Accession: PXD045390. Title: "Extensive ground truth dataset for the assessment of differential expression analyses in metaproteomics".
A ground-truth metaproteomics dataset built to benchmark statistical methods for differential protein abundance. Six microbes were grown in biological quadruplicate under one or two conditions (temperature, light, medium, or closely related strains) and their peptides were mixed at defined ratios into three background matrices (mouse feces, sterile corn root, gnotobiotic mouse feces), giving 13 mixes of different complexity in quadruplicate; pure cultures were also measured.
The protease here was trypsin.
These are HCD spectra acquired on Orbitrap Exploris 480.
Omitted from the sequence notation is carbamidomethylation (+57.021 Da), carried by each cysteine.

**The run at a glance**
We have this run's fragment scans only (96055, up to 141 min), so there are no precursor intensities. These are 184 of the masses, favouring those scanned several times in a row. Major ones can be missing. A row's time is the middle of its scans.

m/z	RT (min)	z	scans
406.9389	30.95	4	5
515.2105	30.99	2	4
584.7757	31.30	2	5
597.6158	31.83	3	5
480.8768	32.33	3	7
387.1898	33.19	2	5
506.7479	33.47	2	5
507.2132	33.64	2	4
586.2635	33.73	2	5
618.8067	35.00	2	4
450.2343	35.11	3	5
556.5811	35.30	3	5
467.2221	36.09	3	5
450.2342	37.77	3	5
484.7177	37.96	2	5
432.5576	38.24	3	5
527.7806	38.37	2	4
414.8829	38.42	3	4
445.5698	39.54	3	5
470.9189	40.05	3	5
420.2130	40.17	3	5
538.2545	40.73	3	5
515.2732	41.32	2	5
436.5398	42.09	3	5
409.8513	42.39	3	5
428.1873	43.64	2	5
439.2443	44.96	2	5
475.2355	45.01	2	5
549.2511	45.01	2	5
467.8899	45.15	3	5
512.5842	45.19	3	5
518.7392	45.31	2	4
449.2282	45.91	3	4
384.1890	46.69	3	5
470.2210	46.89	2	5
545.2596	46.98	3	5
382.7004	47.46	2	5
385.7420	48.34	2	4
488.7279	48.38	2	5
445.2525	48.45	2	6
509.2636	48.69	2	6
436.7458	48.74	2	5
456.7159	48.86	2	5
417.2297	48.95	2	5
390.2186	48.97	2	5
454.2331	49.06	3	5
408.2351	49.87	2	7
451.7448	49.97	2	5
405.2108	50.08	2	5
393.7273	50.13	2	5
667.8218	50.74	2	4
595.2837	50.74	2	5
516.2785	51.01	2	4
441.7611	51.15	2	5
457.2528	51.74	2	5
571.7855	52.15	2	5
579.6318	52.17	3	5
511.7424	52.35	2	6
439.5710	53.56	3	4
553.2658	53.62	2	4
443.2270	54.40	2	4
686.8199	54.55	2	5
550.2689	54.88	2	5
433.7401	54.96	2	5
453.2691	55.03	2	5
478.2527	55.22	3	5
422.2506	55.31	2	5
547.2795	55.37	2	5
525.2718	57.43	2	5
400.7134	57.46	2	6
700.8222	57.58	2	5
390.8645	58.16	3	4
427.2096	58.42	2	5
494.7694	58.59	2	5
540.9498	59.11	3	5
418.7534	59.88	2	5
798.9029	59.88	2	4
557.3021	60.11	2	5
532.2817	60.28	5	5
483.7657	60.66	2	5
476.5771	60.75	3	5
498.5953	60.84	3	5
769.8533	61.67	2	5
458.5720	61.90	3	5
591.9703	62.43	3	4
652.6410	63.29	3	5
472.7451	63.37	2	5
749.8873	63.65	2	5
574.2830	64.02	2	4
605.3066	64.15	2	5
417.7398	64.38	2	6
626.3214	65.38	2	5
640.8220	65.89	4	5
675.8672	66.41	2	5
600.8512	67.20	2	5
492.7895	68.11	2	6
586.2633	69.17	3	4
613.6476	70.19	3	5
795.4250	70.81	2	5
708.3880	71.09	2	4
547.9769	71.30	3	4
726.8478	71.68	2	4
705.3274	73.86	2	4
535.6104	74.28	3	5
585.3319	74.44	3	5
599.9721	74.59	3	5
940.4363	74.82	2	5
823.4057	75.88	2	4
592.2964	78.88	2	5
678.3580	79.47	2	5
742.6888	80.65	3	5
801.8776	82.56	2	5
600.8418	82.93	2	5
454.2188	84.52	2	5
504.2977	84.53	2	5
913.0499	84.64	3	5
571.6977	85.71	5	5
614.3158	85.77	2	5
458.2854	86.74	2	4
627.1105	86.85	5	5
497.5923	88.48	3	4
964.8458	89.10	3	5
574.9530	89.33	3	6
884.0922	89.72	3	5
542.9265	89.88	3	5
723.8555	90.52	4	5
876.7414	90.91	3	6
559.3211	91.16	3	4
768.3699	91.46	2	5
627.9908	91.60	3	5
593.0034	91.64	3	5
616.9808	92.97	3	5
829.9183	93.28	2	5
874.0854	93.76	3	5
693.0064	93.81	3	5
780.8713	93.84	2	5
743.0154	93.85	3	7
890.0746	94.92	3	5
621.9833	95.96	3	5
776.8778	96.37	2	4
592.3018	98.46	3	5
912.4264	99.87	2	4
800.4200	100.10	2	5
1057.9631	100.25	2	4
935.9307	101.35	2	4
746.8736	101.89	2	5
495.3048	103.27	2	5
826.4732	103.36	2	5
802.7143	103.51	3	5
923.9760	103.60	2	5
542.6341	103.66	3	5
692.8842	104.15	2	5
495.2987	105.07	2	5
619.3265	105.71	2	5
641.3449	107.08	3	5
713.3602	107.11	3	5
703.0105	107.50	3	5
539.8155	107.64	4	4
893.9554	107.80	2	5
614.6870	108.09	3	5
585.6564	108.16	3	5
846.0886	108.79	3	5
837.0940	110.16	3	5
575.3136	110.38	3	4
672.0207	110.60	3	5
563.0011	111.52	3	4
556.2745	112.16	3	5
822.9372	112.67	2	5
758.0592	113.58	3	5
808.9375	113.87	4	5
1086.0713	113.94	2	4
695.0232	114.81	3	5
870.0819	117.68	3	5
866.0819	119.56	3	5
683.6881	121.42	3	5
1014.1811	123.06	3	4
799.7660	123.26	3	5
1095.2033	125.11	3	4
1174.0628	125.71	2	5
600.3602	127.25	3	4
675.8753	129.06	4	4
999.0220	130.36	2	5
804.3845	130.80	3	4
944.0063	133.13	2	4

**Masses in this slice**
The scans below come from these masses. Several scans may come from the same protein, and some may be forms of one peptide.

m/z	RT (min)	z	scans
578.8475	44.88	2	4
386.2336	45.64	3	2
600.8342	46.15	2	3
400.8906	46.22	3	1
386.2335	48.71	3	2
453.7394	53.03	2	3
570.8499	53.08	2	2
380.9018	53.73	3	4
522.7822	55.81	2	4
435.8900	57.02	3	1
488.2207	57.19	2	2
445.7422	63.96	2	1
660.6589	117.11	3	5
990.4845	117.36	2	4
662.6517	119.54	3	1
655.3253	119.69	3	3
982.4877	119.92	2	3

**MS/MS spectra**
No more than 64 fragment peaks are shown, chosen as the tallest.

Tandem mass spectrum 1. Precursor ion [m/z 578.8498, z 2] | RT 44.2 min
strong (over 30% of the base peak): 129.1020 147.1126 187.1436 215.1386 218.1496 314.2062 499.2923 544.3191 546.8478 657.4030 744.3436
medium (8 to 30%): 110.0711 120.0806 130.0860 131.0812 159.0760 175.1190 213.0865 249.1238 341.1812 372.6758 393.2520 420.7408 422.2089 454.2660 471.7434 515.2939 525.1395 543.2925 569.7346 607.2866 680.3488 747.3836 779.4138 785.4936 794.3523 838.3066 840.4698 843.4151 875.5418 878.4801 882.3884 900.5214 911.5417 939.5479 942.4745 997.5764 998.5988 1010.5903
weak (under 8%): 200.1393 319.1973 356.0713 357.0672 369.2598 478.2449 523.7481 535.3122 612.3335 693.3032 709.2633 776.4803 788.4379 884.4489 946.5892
Suggested sequence: VLRPAM(+15.99)VGVAK
Reliability: fairly high, 90%
Peaks accounted for:
546.8478 → p-64(2+)
129.1020 → y1-18
147.1126 → y1
218.1496 → y2
130.0860 → y1-17
939.5479 → b9
1010.5903 → b10
840.4698 → b8
875.5418 → b9-64
420.7408 → b8(2+)
200.1393 → y2-18
788.4379 → y8
776.4803 → b8-64
369.2598 → b3
Further peaks fit a co-eluting peptide: SAPDKLGLQAR (2+), giving b2 159.0760, y1 175.1190, y5 544.3191, b6 612.3335, y6 657.4030, y7 785.4936, y8 900.5214, y9 997.5764

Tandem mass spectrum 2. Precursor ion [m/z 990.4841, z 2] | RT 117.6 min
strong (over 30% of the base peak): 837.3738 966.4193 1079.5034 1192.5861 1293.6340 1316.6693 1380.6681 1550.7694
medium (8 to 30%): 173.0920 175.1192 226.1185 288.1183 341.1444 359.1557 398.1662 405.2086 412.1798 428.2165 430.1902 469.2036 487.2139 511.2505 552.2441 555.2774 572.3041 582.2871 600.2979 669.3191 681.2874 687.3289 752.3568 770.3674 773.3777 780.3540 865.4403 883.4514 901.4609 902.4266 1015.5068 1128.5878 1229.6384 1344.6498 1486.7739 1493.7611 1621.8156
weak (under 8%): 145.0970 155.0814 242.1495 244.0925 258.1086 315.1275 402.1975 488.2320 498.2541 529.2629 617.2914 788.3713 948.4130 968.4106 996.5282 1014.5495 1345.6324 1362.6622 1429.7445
Suggested sequence: ATADAGLSTLIEGVEM(+15.99)TER
Reliability: high, 99%
Peaks accounted for:
1380.6681 → y12
966.4193 → y8
1079.5034 → y9
837.3738 → y7
1293.6340 → y11
1192.5861 → y10
1550.7694 → y14
1316.6693 → y12-64
681.2874 → y5
600.2979 → b7
1015.5068 → y9-64
359.1557 → b4
582.2871 → b7-18
902.4266 → y8-64
487.2139 → b6
883.4514 → b10-18
1493.7611 → y13
469.2036 → b6-18
572.3041 → a7
173.0920 → b2
773.3777 → y7-64
1229.6384 → y11-64
430.1902 → b5
1128.5878 → y10-64
770.3674 → b9-18
175.1192 → y1
669.3191 → b8-18
412.1798 → b5-18
341.1444 → b4-18
226.1185 → b3-18
552.2441 → y4
1486.7739 → y14-64
901.4609 → b10
687.3289 → b8
288.1183 → TAD internal
405.2086 → y3
780.3540 → y6
1621.8156 → y15
155.0814 → b2-18
617.2914 → y5-64
996.5282 → b11-18
145.0970 → a2
1362.6622 → y12-18
402.1975 → a5
948.4130 → y8-18
1014.5495 → b11
1429.7445 → y13-64
788.3713 → b9
258.1086 → ADA internal
315.1275 → ADAG internal
242.1495 → AGL internal
244.0925 → DAG internal

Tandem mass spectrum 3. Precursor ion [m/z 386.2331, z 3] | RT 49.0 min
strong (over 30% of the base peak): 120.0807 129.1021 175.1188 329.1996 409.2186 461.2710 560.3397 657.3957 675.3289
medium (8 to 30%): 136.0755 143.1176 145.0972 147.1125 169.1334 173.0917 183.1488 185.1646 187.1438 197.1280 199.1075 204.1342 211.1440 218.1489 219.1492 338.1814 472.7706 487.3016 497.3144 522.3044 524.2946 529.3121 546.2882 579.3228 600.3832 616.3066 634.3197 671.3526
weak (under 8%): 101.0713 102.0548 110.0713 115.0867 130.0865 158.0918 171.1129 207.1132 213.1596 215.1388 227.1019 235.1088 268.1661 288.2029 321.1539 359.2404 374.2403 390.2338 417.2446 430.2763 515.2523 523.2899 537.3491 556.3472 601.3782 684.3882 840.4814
The same neutral mass as scan 1, in a different charge state, but 5 min later. Recurring here: that scan's b8, y1 and y2.
Suggested sequence: VLRPAM(+15.99)VGVAK
Reliability: fairly high, 90%
Peaks accounted for:
461.2710 → b9-18(2+)
129.1021 → y1-18
147.1125 → y1
185.1646 → a2
529.3121 → y10(2+)
218.1489 → y2
472.7706 → y9(2+)
497.3144 → y10-64(2+)
130.0865 → y1-17
374.2403 → y4
537.3491 → b5
556.3472 → y6-64
213.1596 → b2
684.3882 → b6
840.4814 → b8
Further peaks fit a co-eluting peptide: FKAETGIAYR (3+), giving y1 175.1188, y2 338.1814, y3 409.2186, y4 522.3044, y5 579.3228, b6 634.3197

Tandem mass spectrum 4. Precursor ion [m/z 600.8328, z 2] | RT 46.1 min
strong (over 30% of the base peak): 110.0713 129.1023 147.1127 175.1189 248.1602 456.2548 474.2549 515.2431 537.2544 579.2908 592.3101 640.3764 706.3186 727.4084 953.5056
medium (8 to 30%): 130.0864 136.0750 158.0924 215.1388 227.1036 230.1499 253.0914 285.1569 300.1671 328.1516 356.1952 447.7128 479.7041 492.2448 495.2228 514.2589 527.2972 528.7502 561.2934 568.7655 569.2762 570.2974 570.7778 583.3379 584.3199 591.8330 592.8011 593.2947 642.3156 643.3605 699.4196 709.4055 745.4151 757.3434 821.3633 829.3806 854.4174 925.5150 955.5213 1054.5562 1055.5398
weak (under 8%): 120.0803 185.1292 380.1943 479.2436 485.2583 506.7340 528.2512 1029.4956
Suggested sequence: RALDAISPETK
Reliability: high, 99%
Peaks accounted for:
248.1602 → y2
129.1023 → y1-18
953.5056 → b9
727.4084 → b7
147.1127 → y1
474.2549 → y4
456.2548 → b4
640.3764 → b6
130.0864 → y1-17
561.2934 → y5
1054.5562 → b10
925.5150 → a9
591.8330 → p-18(2+)
230.1499 → y2-18
227.1036 → PE internal
745.4151 → y7
527.2972 → b5
328.1516 → PET internal
709.4055 → b7-18
699.4196 → a7
185.1292 → AL internal

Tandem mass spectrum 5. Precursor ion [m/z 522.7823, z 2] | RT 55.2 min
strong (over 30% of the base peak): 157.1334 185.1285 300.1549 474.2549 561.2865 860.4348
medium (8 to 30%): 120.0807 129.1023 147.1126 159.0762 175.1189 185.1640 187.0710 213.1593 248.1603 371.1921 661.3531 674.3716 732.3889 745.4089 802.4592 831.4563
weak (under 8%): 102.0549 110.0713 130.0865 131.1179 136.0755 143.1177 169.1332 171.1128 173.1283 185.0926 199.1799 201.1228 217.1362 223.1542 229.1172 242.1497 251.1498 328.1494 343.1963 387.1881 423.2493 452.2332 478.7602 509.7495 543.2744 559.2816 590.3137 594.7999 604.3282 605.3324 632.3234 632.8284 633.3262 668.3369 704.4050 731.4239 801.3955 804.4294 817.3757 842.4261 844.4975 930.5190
Compared with scan 4, the neutral mass is about 156.10 Da lighter. The peaks in common include that scan's y1, y2, y4, y5 and y7. Shifted by that mass: scan 4's b4 to 300.1549 (b3 here), b5 to 371.1921 (b4 here).
Suggested sequence: ALDAISPETK
Reliability: high, 99%
Peaks accounted for:
157.1334 → a2
860.4348 → y8
561.2865 → y5
185.1285 → b2
300.1549 → b3
474.2549 → y4
674.3716 → y6
745.4089 → y7
129.1023 → y1-18
371.1921 → b4
147.1126 → y1
159.0762 → DA-28 internal
248.1603 → y2
187.0710 → DA internal
173.1283 → IS-28 internal
229.1172 → LD internal
130.0865 → y1-17
842.4261 → y8-18
102.0549 → E immonium
328.1494 → PET internal
201.1228 → IS internal
343.1963 → a4
543.2744 → y5-18
185.0926 → SP internal
387.1881 → DAIS internal
Further peaks fit a co-eluting peptide: LVVAAGTEGVK (2+), giving b2 213.1593, y6 590.3137, y7 661.3531, y8 732.3889, y9 831.4563, y10 930.5190

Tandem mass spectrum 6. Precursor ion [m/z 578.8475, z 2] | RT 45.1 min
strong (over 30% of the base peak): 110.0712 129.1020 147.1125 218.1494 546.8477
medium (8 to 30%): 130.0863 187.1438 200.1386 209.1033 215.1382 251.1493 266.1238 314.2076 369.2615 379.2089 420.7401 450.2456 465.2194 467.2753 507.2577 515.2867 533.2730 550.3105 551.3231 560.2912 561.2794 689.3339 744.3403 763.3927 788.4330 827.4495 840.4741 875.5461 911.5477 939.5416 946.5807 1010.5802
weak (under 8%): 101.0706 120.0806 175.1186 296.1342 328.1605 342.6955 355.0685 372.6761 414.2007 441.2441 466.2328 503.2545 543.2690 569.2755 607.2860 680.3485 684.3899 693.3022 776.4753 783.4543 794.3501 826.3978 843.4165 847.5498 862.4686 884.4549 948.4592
The same neutral mass as scan 3, in a different charge state, but 4 min earlier. The peaks in common include that scan's b6, b8, y1 and y2.
Suggested sequence: VLRPAM(+15.99)VGVAK
Reliability: high, 99%
Peaks accounted for:
546.8477 → p-64(2+)
218.1494 → y2
147.1125 → y1
129.1020 → y1-18
939.5416 → b9
1010.5802 → b10
840.4741 → b8
420.7401 → b8(2+)
130.0863 → y1-17
875.5461 → b9-64
946.5807 → b10-64
369.2615 → b3
911.5477 → a9
200.1386 → y2-18
788.4330 → y8
776.4753 → b8-64
684.3899 → b6
783.4543 → b7
342.6955 → b6(2+)

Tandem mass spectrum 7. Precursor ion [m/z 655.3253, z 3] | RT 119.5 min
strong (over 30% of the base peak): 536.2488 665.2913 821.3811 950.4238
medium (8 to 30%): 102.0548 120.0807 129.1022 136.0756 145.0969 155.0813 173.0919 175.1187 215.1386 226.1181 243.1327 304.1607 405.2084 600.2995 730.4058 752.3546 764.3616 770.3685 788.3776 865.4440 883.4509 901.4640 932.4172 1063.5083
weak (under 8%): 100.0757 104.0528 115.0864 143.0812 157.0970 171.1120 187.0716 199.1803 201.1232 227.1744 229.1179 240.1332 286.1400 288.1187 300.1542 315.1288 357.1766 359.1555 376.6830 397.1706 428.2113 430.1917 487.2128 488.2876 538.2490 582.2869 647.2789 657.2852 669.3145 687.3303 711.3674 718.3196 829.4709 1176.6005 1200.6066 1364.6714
Relative to scan 2, this peptide measures about 16.00 Da lighter. The peaks in common include that scan's b5, b6, b7, b8, b9, b10, y1 and y3. Moved by the same mass: that scan's y4 to 536.2488, y5 to 665.2913, y6 to 764.3616, y7 to 821.3811, y8 to 950.4238.
Suggested sequence: ATADAGLSTLIEGVEMTER
Reliability: high, 99%
Peaks accounted for:
821.3811 → y7
950.4238 → y8
665.2913 → y5
536.2488 → y4
1063.5083 → y9
173.0919 → b2
102.0548 → E immonium
883.4509 → b10-18
770.3685 → b9-18
764.3616 → y6
405.2084 → y3
145.0969 → a2
175.1187 → y1
600.2995 → b7
129.1022 → GV-28 internal
901.4640 → b10
243.1327 → IE internal
226.1181 → b3-18
155.0813 → b2-18
788.3776 → b9
932.4172 → y8-18
215.1386 → TL internal
304.1607 → y2
582.2869 → b7-18
359.1555 → b4
647.2789 → y5-18
187.0716 → AD internal
229.1179 → VE internal
669.3145 → b8-18
1364.6714 → y12
199.1803 → LI-28 internal
315.1288 → ADAG internal
487.2128 → b6
201.1232 → LS internal
357.1766 → DAGL internal
300.1542 → IEG internal
157.0970 → GV internal
1176.6005 → y10
1200.6066 → b13
286.1400 → EGV internal
227.1744 → LI internal
171.1120 → GL internal
687.3303 → b8
430.1917 → b5
104.0528 → M immonium
288.1187 → TAD internal

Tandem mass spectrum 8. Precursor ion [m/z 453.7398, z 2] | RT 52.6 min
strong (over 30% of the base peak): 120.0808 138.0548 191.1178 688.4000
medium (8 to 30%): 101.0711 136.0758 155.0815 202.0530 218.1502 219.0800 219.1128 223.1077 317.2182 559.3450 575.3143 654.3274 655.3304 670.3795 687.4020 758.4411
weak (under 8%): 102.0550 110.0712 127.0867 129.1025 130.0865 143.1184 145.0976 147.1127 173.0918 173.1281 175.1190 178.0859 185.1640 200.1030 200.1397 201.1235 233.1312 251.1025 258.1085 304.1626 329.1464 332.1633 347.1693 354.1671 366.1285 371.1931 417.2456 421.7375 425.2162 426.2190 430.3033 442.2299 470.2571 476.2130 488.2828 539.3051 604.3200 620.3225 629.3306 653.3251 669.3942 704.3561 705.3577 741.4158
Suggested sequence: AM(+15.99)LSALER
Reliability: high, 99%
Peaks accounted for:
688.4000 → y6
575.3143 → y5
219.0800 → b2
155.0815 → b2-64
175.1190 → y1
488.2828 → y4
421.7375 → p-64(2+)
417.2456 → y3
332.1633 → b3
102.0550 → E immonium
304.1626 → y2
Further peaks fit a co-eluting peptide: FAQEIVAK (2+), giving y1 147.1127, y2 218.1502, b2 219.1128, y3 317.2182, b3 347.1693, y4 430.3033, b4 476.2130, y5 559.3450, y6 687.4020, y7 758.4411

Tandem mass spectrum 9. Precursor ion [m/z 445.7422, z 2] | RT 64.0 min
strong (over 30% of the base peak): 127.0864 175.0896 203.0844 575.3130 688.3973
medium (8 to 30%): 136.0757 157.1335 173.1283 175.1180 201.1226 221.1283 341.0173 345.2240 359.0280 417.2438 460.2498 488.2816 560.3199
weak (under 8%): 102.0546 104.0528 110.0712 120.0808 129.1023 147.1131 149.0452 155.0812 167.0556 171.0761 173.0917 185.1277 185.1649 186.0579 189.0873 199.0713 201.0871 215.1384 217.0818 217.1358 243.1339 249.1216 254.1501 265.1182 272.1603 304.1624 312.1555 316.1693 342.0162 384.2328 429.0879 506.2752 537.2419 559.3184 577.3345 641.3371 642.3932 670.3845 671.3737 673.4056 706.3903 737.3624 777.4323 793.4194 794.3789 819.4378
Relative to scan 8, the neutral mass is about 16.00 Da lighter. Recurring here: scan 8's y1, y2, y3, y4, y5 and y6. Moved by the same mass: scan 8's b2 to 203.0844, b3 to 316.1693.
Suggested sequence: AMLSALER
Reliability: high, 99%
Peaks accounted for:
688.3973 → y6
575.3130 → y5
175.0896 → a2
203.0844 → b2
488.2816 → y4
175.1180 → y1
201.1226 → LS internal
417.2438 → y3
173.1283 → LS-28 internal
157.1335 → AL-28 internal
215.1384 → LE-28 internal
185.1277 → AL internal
102.0546 → E immonium
670.3845 → y6-18
104.0528 → M immonium
272.1603 → LSA internal
254.1501 → LSA-18 internal
819.4378 → y7
316.1693 → b3
243.1339 → LE internal
671.3737 → y6-17
304.1624 → y2

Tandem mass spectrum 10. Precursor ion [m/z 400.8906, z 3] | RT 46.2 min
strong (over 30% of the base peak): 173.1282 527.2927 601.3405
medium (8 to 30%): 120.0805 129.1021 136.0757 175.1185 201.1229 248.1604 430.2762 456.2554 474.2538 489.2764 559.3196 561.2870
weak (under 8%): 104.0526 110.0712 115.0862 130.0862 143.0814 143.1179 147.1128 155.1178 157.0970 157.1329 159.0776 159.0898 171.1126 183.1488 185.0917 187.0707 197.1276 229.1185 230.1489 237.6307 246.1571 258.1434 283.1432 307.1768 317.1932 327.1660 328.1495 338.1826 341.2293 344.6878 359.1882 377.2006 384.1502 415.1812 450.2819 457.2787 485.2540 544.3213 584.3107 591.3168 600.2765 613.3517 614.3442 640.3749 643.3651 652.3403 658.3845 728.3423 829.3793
The same neutral mass as scan 4, at another charge and at about the same time. Shared peaks include scan 4's b4, b5, b6, y1, y2, y4 and y5.
Suggested sequence: RALDAISPETK
Reliability: high, 99%
Peaks accounted for:
527.2927 → b5
456.2554 → b4
561.2870 → y5
474.2538 → y4
129.1021 → y1-18
248.1604 → y2
640.3749 → b6
147.1128 → y1
359.1882 → y3-18
130.0862 → y1-17
328.1495 → PET internal
230.1489 → y2-18
237.6307 → y4(2+)
229.1185 → y4-17(2+)
377.2006 → y3
415.1812 → SPET internal
341.2293 → b3

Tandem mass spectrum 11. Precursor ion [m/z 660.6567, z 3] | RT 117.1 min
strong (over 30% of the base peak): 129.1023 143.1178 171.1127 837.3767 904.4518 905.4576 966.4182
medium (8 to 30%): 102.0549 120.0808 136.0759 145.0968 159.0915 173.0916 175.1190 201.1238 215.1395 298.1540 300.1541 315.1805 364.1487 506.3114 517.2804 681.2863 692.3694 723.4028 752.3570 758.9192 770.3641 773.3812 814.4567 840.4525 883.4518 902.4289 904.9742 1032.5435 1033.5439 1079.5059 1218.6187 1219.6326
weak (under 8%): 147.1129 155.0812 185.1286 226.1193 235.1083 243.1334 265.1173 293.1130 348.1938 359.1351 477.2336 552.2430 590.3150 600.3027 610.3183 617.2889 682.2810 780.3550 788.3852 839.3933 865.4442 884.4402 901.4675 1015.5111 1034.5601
The same neutral mass as scan 2, in a different charge state and at about the same time. Recurring here: scan 2's b10, y1, y4, y5, y6, y7, y8 and y9.
Suggested sequence: ATADAGLSTLIEGVEM(+15.99)TER
Reliability: high, 99%
Peaks accounted for:
904.4518 → y17(2+)
837.3767 → y7
966.4182 → y8
681.2863 → y5
102.0549 → E immonium
773.3812 → y7-64
175.1190 → y1
1079.5059 → y9
145.0968 → a2
173.0916 → b2
883.4518 → b10-18
770.3641 → b9-18
155.0812 → b2-18
552.2430 → y4
901.4675 → b10
617.2889 → y5-64
600.3027 → b7
1015.5111 → y9-64
226.1193 → b3-18
780.3550 → y6
788.3852 → b9
Further peaks fit a co-eluting peptide: AVEYALLWKPDADLFAR (3+), giving b2 171.1127, b3 300.1541, y4 506.3114, y6 692.3694, y9 1032.5435, y10 1218.6187

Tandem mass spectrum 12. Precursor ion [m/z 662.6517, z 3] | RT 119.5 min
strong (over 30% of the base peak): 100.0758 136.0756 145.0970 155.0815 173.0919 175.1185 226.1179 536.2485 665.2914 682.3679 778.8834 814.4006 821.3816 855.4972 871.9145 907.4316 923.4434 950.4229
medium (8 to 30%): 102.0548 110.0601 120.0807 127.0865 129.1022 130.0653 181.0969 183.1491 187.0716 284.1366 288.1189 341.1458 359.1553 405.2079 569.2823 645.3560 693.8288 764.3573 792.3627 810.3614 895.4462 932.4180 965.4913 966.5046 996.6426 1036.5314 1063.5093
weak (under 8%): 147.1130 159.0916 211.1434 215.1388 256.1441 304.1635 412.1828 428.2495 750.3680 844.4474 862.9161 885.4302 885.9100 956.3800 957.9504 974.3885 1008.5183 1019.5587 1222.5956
Suggested sequence: no peptide assigned

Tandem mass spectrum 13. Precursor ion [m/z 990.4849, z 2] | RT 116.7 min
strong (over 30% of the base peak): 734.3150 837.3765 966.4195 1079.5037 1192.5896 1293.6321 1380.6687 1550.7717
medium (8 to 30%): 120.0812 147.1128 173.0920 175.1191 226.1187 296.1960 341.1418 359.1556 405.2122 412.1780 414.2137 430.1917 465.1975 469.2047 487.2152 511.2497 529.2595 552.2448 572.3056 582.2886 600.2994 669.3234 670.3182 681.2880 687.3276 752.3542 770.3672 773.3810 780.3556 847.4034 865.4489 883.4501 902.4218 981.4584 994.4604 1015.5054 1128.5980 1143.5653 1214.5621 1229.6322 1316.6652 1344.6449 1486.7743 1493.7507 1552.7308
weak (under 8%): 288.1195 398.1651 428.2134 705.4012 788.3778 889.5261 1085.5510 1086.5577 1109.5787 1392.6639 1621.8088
Same precursor as scan 2. Recurring here: scan 2's y8, y9, y10, y11, y12, y13, y14 and y15.
Suggested sequence: ATADAGLSTLIEGVEM(+15.99)TER
Reliability: high, 99%
Peaks accounted for:
1380.6687 → y12
966.4195 → y8
1079.5037 → y9
837.3765 → y7
1192.5896 → y10
1293.6321 → y11
1550.7717 → y14
681.2880 → y5
582.2886 → b7-18
600.2994 → b7
1316.6652 → y12-64
359.1556 → b4
1015.5054 → y9-64
883.4501 → b10-18
487.2152 → b6
902.4218 → y8-64
572.3056 → a7
175.1191 → y1
469.2047 → b6-18
770.3672 → b9-18
1493.7507 → y13
687.3276 → b8
773.3810 → y7-64
412.1780 → b5-18
1229.6322 → y11-64
173.0920 → b2
552.2448 → y4
669.3234 → b8-18
1486.7743 → y14-64
430.1917 → b5
226.1187 → b3-18
780.3556 → y6
341.1418 → b4-18
405.2122 → y3
288.1195 → TAD internal
788.3778 → b9
1621.8088 → y15

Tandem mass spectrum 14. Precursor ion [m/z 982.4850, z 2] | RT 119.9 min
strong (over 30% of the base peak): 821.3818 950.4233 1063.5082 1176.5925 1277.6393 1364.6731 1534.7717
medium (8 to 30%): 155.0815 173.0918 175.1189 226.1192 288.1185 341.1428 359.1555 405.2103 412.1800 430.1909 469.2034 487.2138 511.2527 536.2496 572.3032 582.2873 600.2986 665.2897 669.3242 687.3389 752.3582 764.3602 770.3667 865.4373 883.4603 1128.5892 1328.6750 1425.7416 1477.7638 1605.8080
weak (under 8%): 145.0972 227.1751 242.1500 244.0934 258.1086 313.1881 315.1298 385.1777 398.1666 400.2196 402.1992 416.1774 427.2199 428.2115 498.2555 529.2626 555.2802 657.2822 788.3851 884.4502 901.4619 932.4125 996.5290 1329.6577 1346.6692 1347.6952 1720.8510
Same neutral mass as scan 7, in a different charge state and at about the same time. The peaks in common include scan 7's y4, y5, y6, y7, y8, y9, y10 and y12.
Suggested sequence: ATADAGLSTLIEGVEMTER
Reliability: high, 99%
Peaks accounted for:
1364.6731 → y12
1063.5082 → y9
950.4233 → y8
821.3818 → y7
1277.6393 → y11
1534.7717 → y14
1176.5925 → y10
665.2897 → y5
600.2986 → b7
582.2873 → b7-18
359.1555 → b4
487.2138 → b6
1477.7638 → y13
175.1189 → y1
572.3032 → a7
173.0918 → b2
536.2496 → y4
412.1800 → b5-18
469.2034 → b6-18
430.1909 → b5
1605.8080 → y15
770.3667 → b9-18
405.2103 → y3
226.1192 → b3-18
669.3242 → b8-18
155.0815 → b2-18
341.1428 → b4-18
288.1185 → TAD internal
764.3602 → y6
242.1500 → AGL internal
901.4619 → b10
145.0972 → a2
788.3851 → b9
244.0934 → DAG internal
1346.6692 → y12-18
1720.8510 → y16
402.1992 → a5
315.1298 → ADAG internal
996.5290 → b11-18
258.1086 → ADA internal
932.4125 → y8-18
227.1751 → LI internal

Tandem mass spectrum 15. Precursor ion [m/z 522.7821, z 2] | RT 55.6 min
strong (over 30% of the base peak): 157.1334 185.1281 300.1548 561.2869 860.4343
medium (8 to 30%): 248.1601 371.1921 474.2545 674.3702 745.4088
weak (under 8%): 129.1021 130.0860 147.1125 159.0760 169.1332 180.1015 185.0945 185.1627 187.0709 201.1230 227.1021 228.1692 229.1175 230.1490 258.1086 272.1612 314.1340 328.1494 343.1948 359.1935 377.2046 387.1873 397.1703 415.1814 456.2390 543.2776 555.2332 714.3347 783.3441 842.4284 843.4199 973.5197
The same precursor as scan 5 and at about the same time. Recurring here: that scan's b4, y1, y2, y4, y5, y6, y7 and y8.
Suggested sequence: ALDAISPETK
Reliability: high, 99%
Peaks accounted for:
157.1334 → a2
860.4343 → y8
185.1281 → b2
561.2869 → y5
300.1548 → b3
474.2545 → y4
745.4088 → y7
674.3702 → y6
371.1921 → b4
248.1601 → y2
229.1175 → LD internal
343.1948 → a4
328.1494 → PET internal
543.2776 → y5-18
842.4284 → y8-18
187.0709 → DA internal
159.0760 → DA-28 internal
387.1873 → DAIS internal
227.1021 → PE internal
129.1021 → y1-18
201.1230 → IS internal
415.1814 → SPET internal
314.1340 → SPE internal
147.1125 → y1
272.1612 → a3
130.0860 → y1-17
377.2046 → y3
359.1935 → y3-18
230.1490 → y2-18
973.5197 → y9

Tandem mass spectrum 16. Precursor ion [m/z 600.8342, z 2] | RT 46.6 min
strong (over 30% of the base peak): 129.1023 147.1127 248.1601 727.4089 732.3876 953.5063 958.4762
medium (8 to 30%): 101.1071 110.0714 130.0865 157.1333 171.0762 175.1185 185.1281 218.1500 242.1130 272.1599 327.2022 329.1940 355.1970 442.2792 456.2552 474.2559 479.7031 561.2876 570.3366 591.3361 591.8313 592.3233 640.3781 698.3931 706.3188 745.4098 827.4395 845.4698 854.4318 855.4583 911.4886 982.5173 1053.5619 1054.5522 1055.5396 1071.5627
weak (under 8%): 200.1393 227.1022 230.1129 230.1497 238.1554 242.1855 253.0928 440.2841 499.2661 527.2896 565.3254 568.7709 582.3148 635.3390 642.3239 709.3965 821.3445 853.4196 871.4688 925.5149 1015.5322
The same precursor as scan 4 and at about the same time. Shared peaks include that scan's b7, b9, b10, y1, y2, y4, y5 and y7.
Suggested sequence: RALDAISPETK
Reliability: high, 99%
Peaks accounted for:
129.1023 → y1-18
147.1127 → y1
953.5063 → b9
248.1601 → y2
727.4089 → b7
1054.5522 → b10
591.8313 → p-18(2+)
130.0865 → y1-17
456.2552 → b4
474.2559 → y4
272.1599 → AIS internal
592.3233 → p-17(2+)
640.3781 → b6
745.4098 → y7
101.1071 → K immonium
561.2876 → y5
925.5149 → a9
230.1497 → y2-18
709.3965 → b7-18
527.2896 → b5

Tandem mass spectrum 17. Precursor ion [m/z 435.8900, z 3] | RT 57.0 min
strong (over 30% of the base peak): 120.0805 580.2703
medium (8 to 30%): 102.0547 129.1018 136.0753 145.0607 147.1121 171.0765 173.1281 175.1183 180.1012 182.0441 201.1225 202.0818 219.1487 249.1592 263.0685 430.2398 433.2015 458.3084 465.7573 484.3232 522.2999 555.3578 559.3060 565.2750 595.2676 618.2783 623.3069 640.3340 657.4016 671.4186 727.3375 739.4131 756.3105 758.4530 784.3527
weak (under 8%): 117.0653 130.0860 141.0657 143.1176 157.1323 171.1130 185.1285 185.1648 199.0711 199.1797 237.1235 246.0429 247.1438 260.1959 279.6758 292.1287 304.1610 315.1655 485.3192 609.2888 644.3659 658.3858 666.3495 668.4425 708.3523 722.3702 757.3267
Suggested sequence: DM(+15.99)LAVSDNLRR
Reliability: fairly high, 90%
Peaks accounted for:
175.1183 → y1
522.2999 → y9(2+)
465.7573 → y8(2+)
263.0685 → b2
430.2398 → y7(2+)
199.0711 → b2-64
279.6758 → y4(2+)
Further peaks fit a co-eluting peptide: SGFFEER (2+), giving b2 145.0607, b3 292.1287, y2 304.1610, y3 433.2015, y4 580.2703, y5 727.3375

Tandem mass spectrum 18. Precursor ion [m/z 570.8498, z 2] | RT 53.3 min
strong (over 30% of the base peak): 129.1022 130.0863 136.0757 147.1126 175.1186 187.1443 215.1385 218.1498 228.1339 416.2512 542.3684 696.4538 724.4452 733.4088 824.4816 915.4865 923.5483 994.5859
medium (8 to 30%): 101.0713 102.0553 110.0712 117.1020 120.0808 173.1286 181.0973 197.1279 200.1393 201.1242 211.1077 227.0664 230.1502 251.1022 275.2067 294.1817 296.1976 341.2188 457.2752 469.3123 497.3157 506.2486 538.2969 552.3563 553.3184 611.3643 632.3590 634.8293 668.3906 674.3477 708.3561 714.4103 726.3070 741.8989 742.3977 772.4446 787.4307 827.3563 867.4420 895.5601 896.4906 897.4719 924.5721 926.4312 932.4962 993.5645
Against scan 3, this peptide measures about 15.99 Da lighter. Shared peaks include that scan's y1 and y2. Moved by the same mass: that scan's b6 to 668.3906, b8 to 824.4816.
Suggested sequence: VLRPAMVGVAK
Reliability: high, 99%
Peaks accounted for:
129.1022 → y1-18
147.1126 → y1
218.1498 → y2
923.5483 → b9
824.4816 → b8
994.5859 → b10
130.0863 → y1-17
200.1393 → y2-18
895.5601 → a9
772.4446 → y8
668.3906 → b6
201.1242 → y2-17

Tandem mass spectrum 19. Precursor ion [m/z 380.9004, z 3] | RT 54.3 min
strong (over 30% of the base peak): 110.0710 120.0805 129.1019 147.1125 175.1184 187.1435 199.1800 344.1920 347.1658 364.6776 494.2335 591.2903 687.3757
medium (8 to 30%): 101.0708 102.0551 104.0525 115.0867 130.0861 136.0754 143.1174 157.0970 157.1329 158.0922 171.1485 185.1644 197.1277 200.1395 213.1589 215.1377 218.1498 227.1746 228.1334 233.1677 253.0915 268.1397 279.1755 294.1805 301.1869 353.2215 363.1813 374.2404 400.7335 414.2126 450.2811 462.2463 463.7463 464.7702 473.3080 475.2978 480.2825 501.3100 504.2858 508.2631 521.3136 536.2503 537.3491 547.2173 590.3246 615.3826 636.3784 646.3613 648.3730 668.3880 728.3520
Same neutral mass as scan 18, in a different charge state. Recurring here: that scan's b6, y1 and y2.
Suggested sequence: VLRPAMVGVAK
Reliability: high, 99%
Peaks accounted for:
129.1019 → y1-18
147.1125 → y1
668.3880 → b6
374.2404 → y4
104.0525 → M immonium
185.1644 → a2
537.3491 → b5
218.1498 → y2
130.0861 → y1-17
521.3136 → y10(2+)
200.1395 → y2-18
464.7702 → y9(2+)
473.3080 → y5
213.1589 → b2
Further peaks fit a co-eluting peptide: TLVVHEVMGR (3+), giving y1 175.1184, b2 215.1377, y3 363.1813, y4 462.2463, y5 591.2903, y6 728.3520

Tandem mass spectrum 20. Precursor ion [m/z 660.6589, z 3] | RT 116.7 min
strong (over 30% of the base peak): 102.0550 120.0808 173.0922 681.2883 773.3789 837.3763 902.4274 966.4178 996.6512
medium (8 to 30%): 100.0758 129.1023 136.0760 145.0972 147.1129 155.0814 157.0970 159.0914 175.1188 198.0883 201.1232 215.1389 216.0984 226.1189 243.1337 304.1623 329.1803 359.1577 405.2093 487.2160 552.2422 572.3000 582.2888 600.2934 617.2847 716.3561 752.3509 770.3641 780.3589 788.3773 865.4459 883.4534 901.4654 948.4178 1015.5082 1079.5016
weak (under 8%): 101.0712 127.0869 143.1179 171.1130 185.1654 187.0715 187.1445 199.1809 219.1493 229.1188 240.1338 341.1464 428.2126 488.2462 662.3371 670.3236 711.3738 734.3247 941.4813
Same neutral mass as scan 13, in a different charge state and at about the same time. The peaks in common include scan 13's y1, y3, y4, y5, y6, y7, y8 and y9.
Suggested sequence: ATADAGLSTLIEGVEM(+15.99)TER
Reliability: high, 99%
Peaks accounted for:
837.3763 → y7
966.4178 → y8
681.2883 → y5
773.3789 → y7-64
173.0922 → b2
902.4274 → y8-64
102.0550 → E immonium
1079.5016 → y9
770.3641 → b9-18
883.4534 → b10-18
145.0972 → a2
780.3589 → y6
175.1188 → y1
600.2934 → b7
617.2847 → y5-64
405.2093 → y3
552.2422 → y4
155.0814 → b2-18
129.1023 → GV-28 internal
226.1189 → b3-18
901.4654 → b10
243.1337 → IE internal
1015.5082 → y9-64
215.1389 → TL internal
716.3561 → y6-64
582.2888 → b7-18
948.4178 → y8-18
788.3773 → b9
359.1577 → b4
487.2160 → b6
157.0970 → GV internal
201.1232 → LS internal
572.3000 → a7
304.1623 → y2
329.1803 → AGLS internal
187.0715 → AD internal
229.1188 → VE internal
187.1445 → TL-28 internal
171.1130 → GL internal
341.1464 → y5(2+)
488.2462 → y4-64
143.1179 → GL-28 internal

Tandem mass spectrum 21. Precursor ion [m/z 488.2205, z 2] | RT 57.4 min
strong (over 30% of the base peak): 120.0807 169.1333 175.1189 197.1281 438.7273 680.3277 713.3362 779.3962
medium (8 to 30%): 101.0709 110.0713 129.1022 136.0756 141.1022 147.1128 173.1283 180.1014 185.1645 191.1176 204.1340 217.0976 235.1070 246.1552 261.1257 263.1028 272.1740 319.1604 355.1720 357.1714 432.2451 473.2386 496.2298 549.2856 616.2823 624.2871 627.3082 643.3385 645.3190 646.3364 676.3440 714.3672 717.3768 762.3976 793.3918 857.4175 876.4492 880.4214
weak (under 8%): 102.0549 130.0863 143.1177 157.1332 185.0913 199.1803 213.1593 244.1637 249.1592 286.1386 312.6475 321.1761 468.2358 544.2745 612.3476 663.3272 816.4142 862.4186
Suggested sequence: FDPNFHQA
Reliability: very low, 30%
Peaks accounted for:
120.0807 → F immonium
713.3362 → y6
357.1714 → y6(2+)
235.1070 → a2
110.0713 → H immonium
263.1028 → b2
101.0709 → Q immonium
355.1720 → y3
616.2823 → y5
496.2298 → PNFH internal
624.2871 → PNFHQ internal

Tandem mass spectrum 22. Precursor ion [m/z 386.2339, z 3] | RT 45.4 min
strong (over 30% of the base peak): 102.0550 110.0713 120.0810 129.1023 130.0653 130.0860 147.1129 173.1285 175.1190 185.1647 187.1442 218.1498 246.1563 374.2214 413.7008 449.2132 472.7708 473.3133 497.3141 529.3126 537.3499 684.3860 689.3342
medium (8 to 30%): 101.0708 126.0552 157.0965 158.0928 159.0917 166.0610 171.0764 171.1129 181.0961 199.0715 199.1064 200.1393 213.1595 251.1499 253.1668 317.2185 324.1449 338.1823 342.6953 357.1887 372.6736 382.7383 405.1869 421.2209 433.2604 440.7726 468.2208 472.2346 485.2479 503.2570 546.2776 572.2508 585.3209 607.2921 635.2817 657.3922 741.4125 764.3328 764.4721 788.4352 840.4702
The same neutral mass as scan 6, at another charge and at about the same time. Shared peaks include that scan's b6, b6(2+), b8, y1, y2 and y8.
Suggested sequence: VLRPAM(+15.99)VGVAK
Reliability: high, 99%
Peaks accounted for:
529.3126 → y10(2+)
129.1023 → y1-18
147.1129 → y1
185.1647 → a2
497.3141 → y10-64(2+)
218.1498 → y2
472.7708 → y9(2+)
537.3499 → b5
130.0860 → y1-17
684.3860 → b6
440.7726 → y9-64(2+)
840.4702 → b8
200.1393 → y2-18
342.6953 → b6(2+)
213.1595 → b2
472.2346 → RPAM(+15.99) internal
788.4352 → y8
317.2185 → y3

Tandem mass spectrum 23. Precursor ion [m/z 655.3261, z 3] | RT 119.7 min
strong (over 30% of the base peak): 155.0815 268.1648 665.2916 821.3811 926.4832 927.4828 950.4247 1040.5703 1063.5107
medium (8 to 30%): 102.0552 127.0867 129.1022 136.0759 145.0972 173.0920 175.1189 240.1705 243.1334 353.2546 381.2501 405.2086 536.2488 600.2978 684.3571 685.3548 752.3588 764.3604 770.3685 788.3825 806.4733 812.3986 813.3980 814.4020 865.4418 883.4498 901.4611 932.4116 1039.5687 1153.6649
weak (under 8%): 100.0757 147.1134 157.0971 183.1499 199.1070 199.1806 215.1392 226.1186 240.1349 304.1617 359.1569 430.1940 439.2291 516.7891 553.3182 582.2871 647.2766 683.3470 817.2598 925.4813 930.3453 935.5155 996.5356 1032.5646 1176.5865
The same neutral mass as scan 14, at another charge and at about the same time. Shared peaks include scan 14's y3, y4, y5, y6, y7, y8, y9 and y10.
Suggested sequence: ATADAGLSTLIEGVEMTER
Reliability: high, 99%
Peaks accounted for:
821.3811 → y7
950.4247 → y8
665.2916 → y5
155.0815 → b2-18
1063.5107 → y9
536.2488 → y4
883.4498 → b10-18
770.3685 → b9-18
764.3604 → y6
102.0552 → E immonium
173.0920 → b2
405.2086 → y3
175.1189 → y1
145.0972 → a2
129.1022 → GV-28 internal
600.2978 → b7
901.4611 → b10
788.3825 → b9
932.4116 → y8-18
243.1334 → IE internal
647.2766 → y5-18
582.2871 → b7-18
226.1186 → b3-18
1176.5865 → y10
304.1617 → y2
359.1569 → b4
215.1392 → TL internal
157.0971 → GV internal
996.5356 → b11-18
430.1940 → b5

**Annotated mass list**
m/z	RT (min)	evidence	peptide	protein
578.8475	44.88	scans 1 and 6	VLRPAM(+15.99)VGVAK	grpE
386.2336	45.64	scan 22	VLRPAM(+15.99)VGVAK	grpE
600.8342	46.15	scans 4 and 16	RALDAISPETK	grpE
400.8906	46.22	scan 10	RALDAISPETK	grpE
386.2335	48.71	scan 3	VLRPAM(+15.99)VGVAK	grpE
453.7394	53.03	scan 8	AM(+15.99)LSALER	grpE
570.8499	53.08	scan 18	VLRPAMVGVAK	grpE
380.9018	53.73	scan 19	VLRPAMVGVAK	grpE
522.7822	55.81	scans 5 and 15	ALDAISPETK	grpE
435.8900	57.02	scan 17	DM(+15.99)LAVSDNLRR	grpE
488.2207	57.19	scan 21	FDPNFHQA (only a guess)	grpE, if the peptide is right
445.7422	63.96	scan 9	AMLSALER	grpE
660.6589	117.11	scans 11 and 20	ATADAGLSTLIEGVEM(+15.99)TER	grpE
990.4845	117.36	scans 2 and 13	ATADAGLSTLIEGVEM(+15.99)TER	grpE
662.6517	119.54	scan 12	unknown	-
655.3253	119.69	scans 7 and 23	ATADAGLSTLIEGVEMTER	grpE
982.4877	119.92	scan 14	ATADAGLSTLIEGVEMTER	grpE

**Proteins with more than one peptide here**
- Scans 1, 2, 3, 4, 5, 6, 7, 8, 9, 10, 11, 13, 14, 15, 16, 17, 18, 19, 20, 22 and 23: 6 peptides of Protein GrpE (grpE, Q1MMC9, Rhizobium johnstonii). These scans cover residues 86-133 and 181-191 of its 210 residues. Scan 21 may belong here too.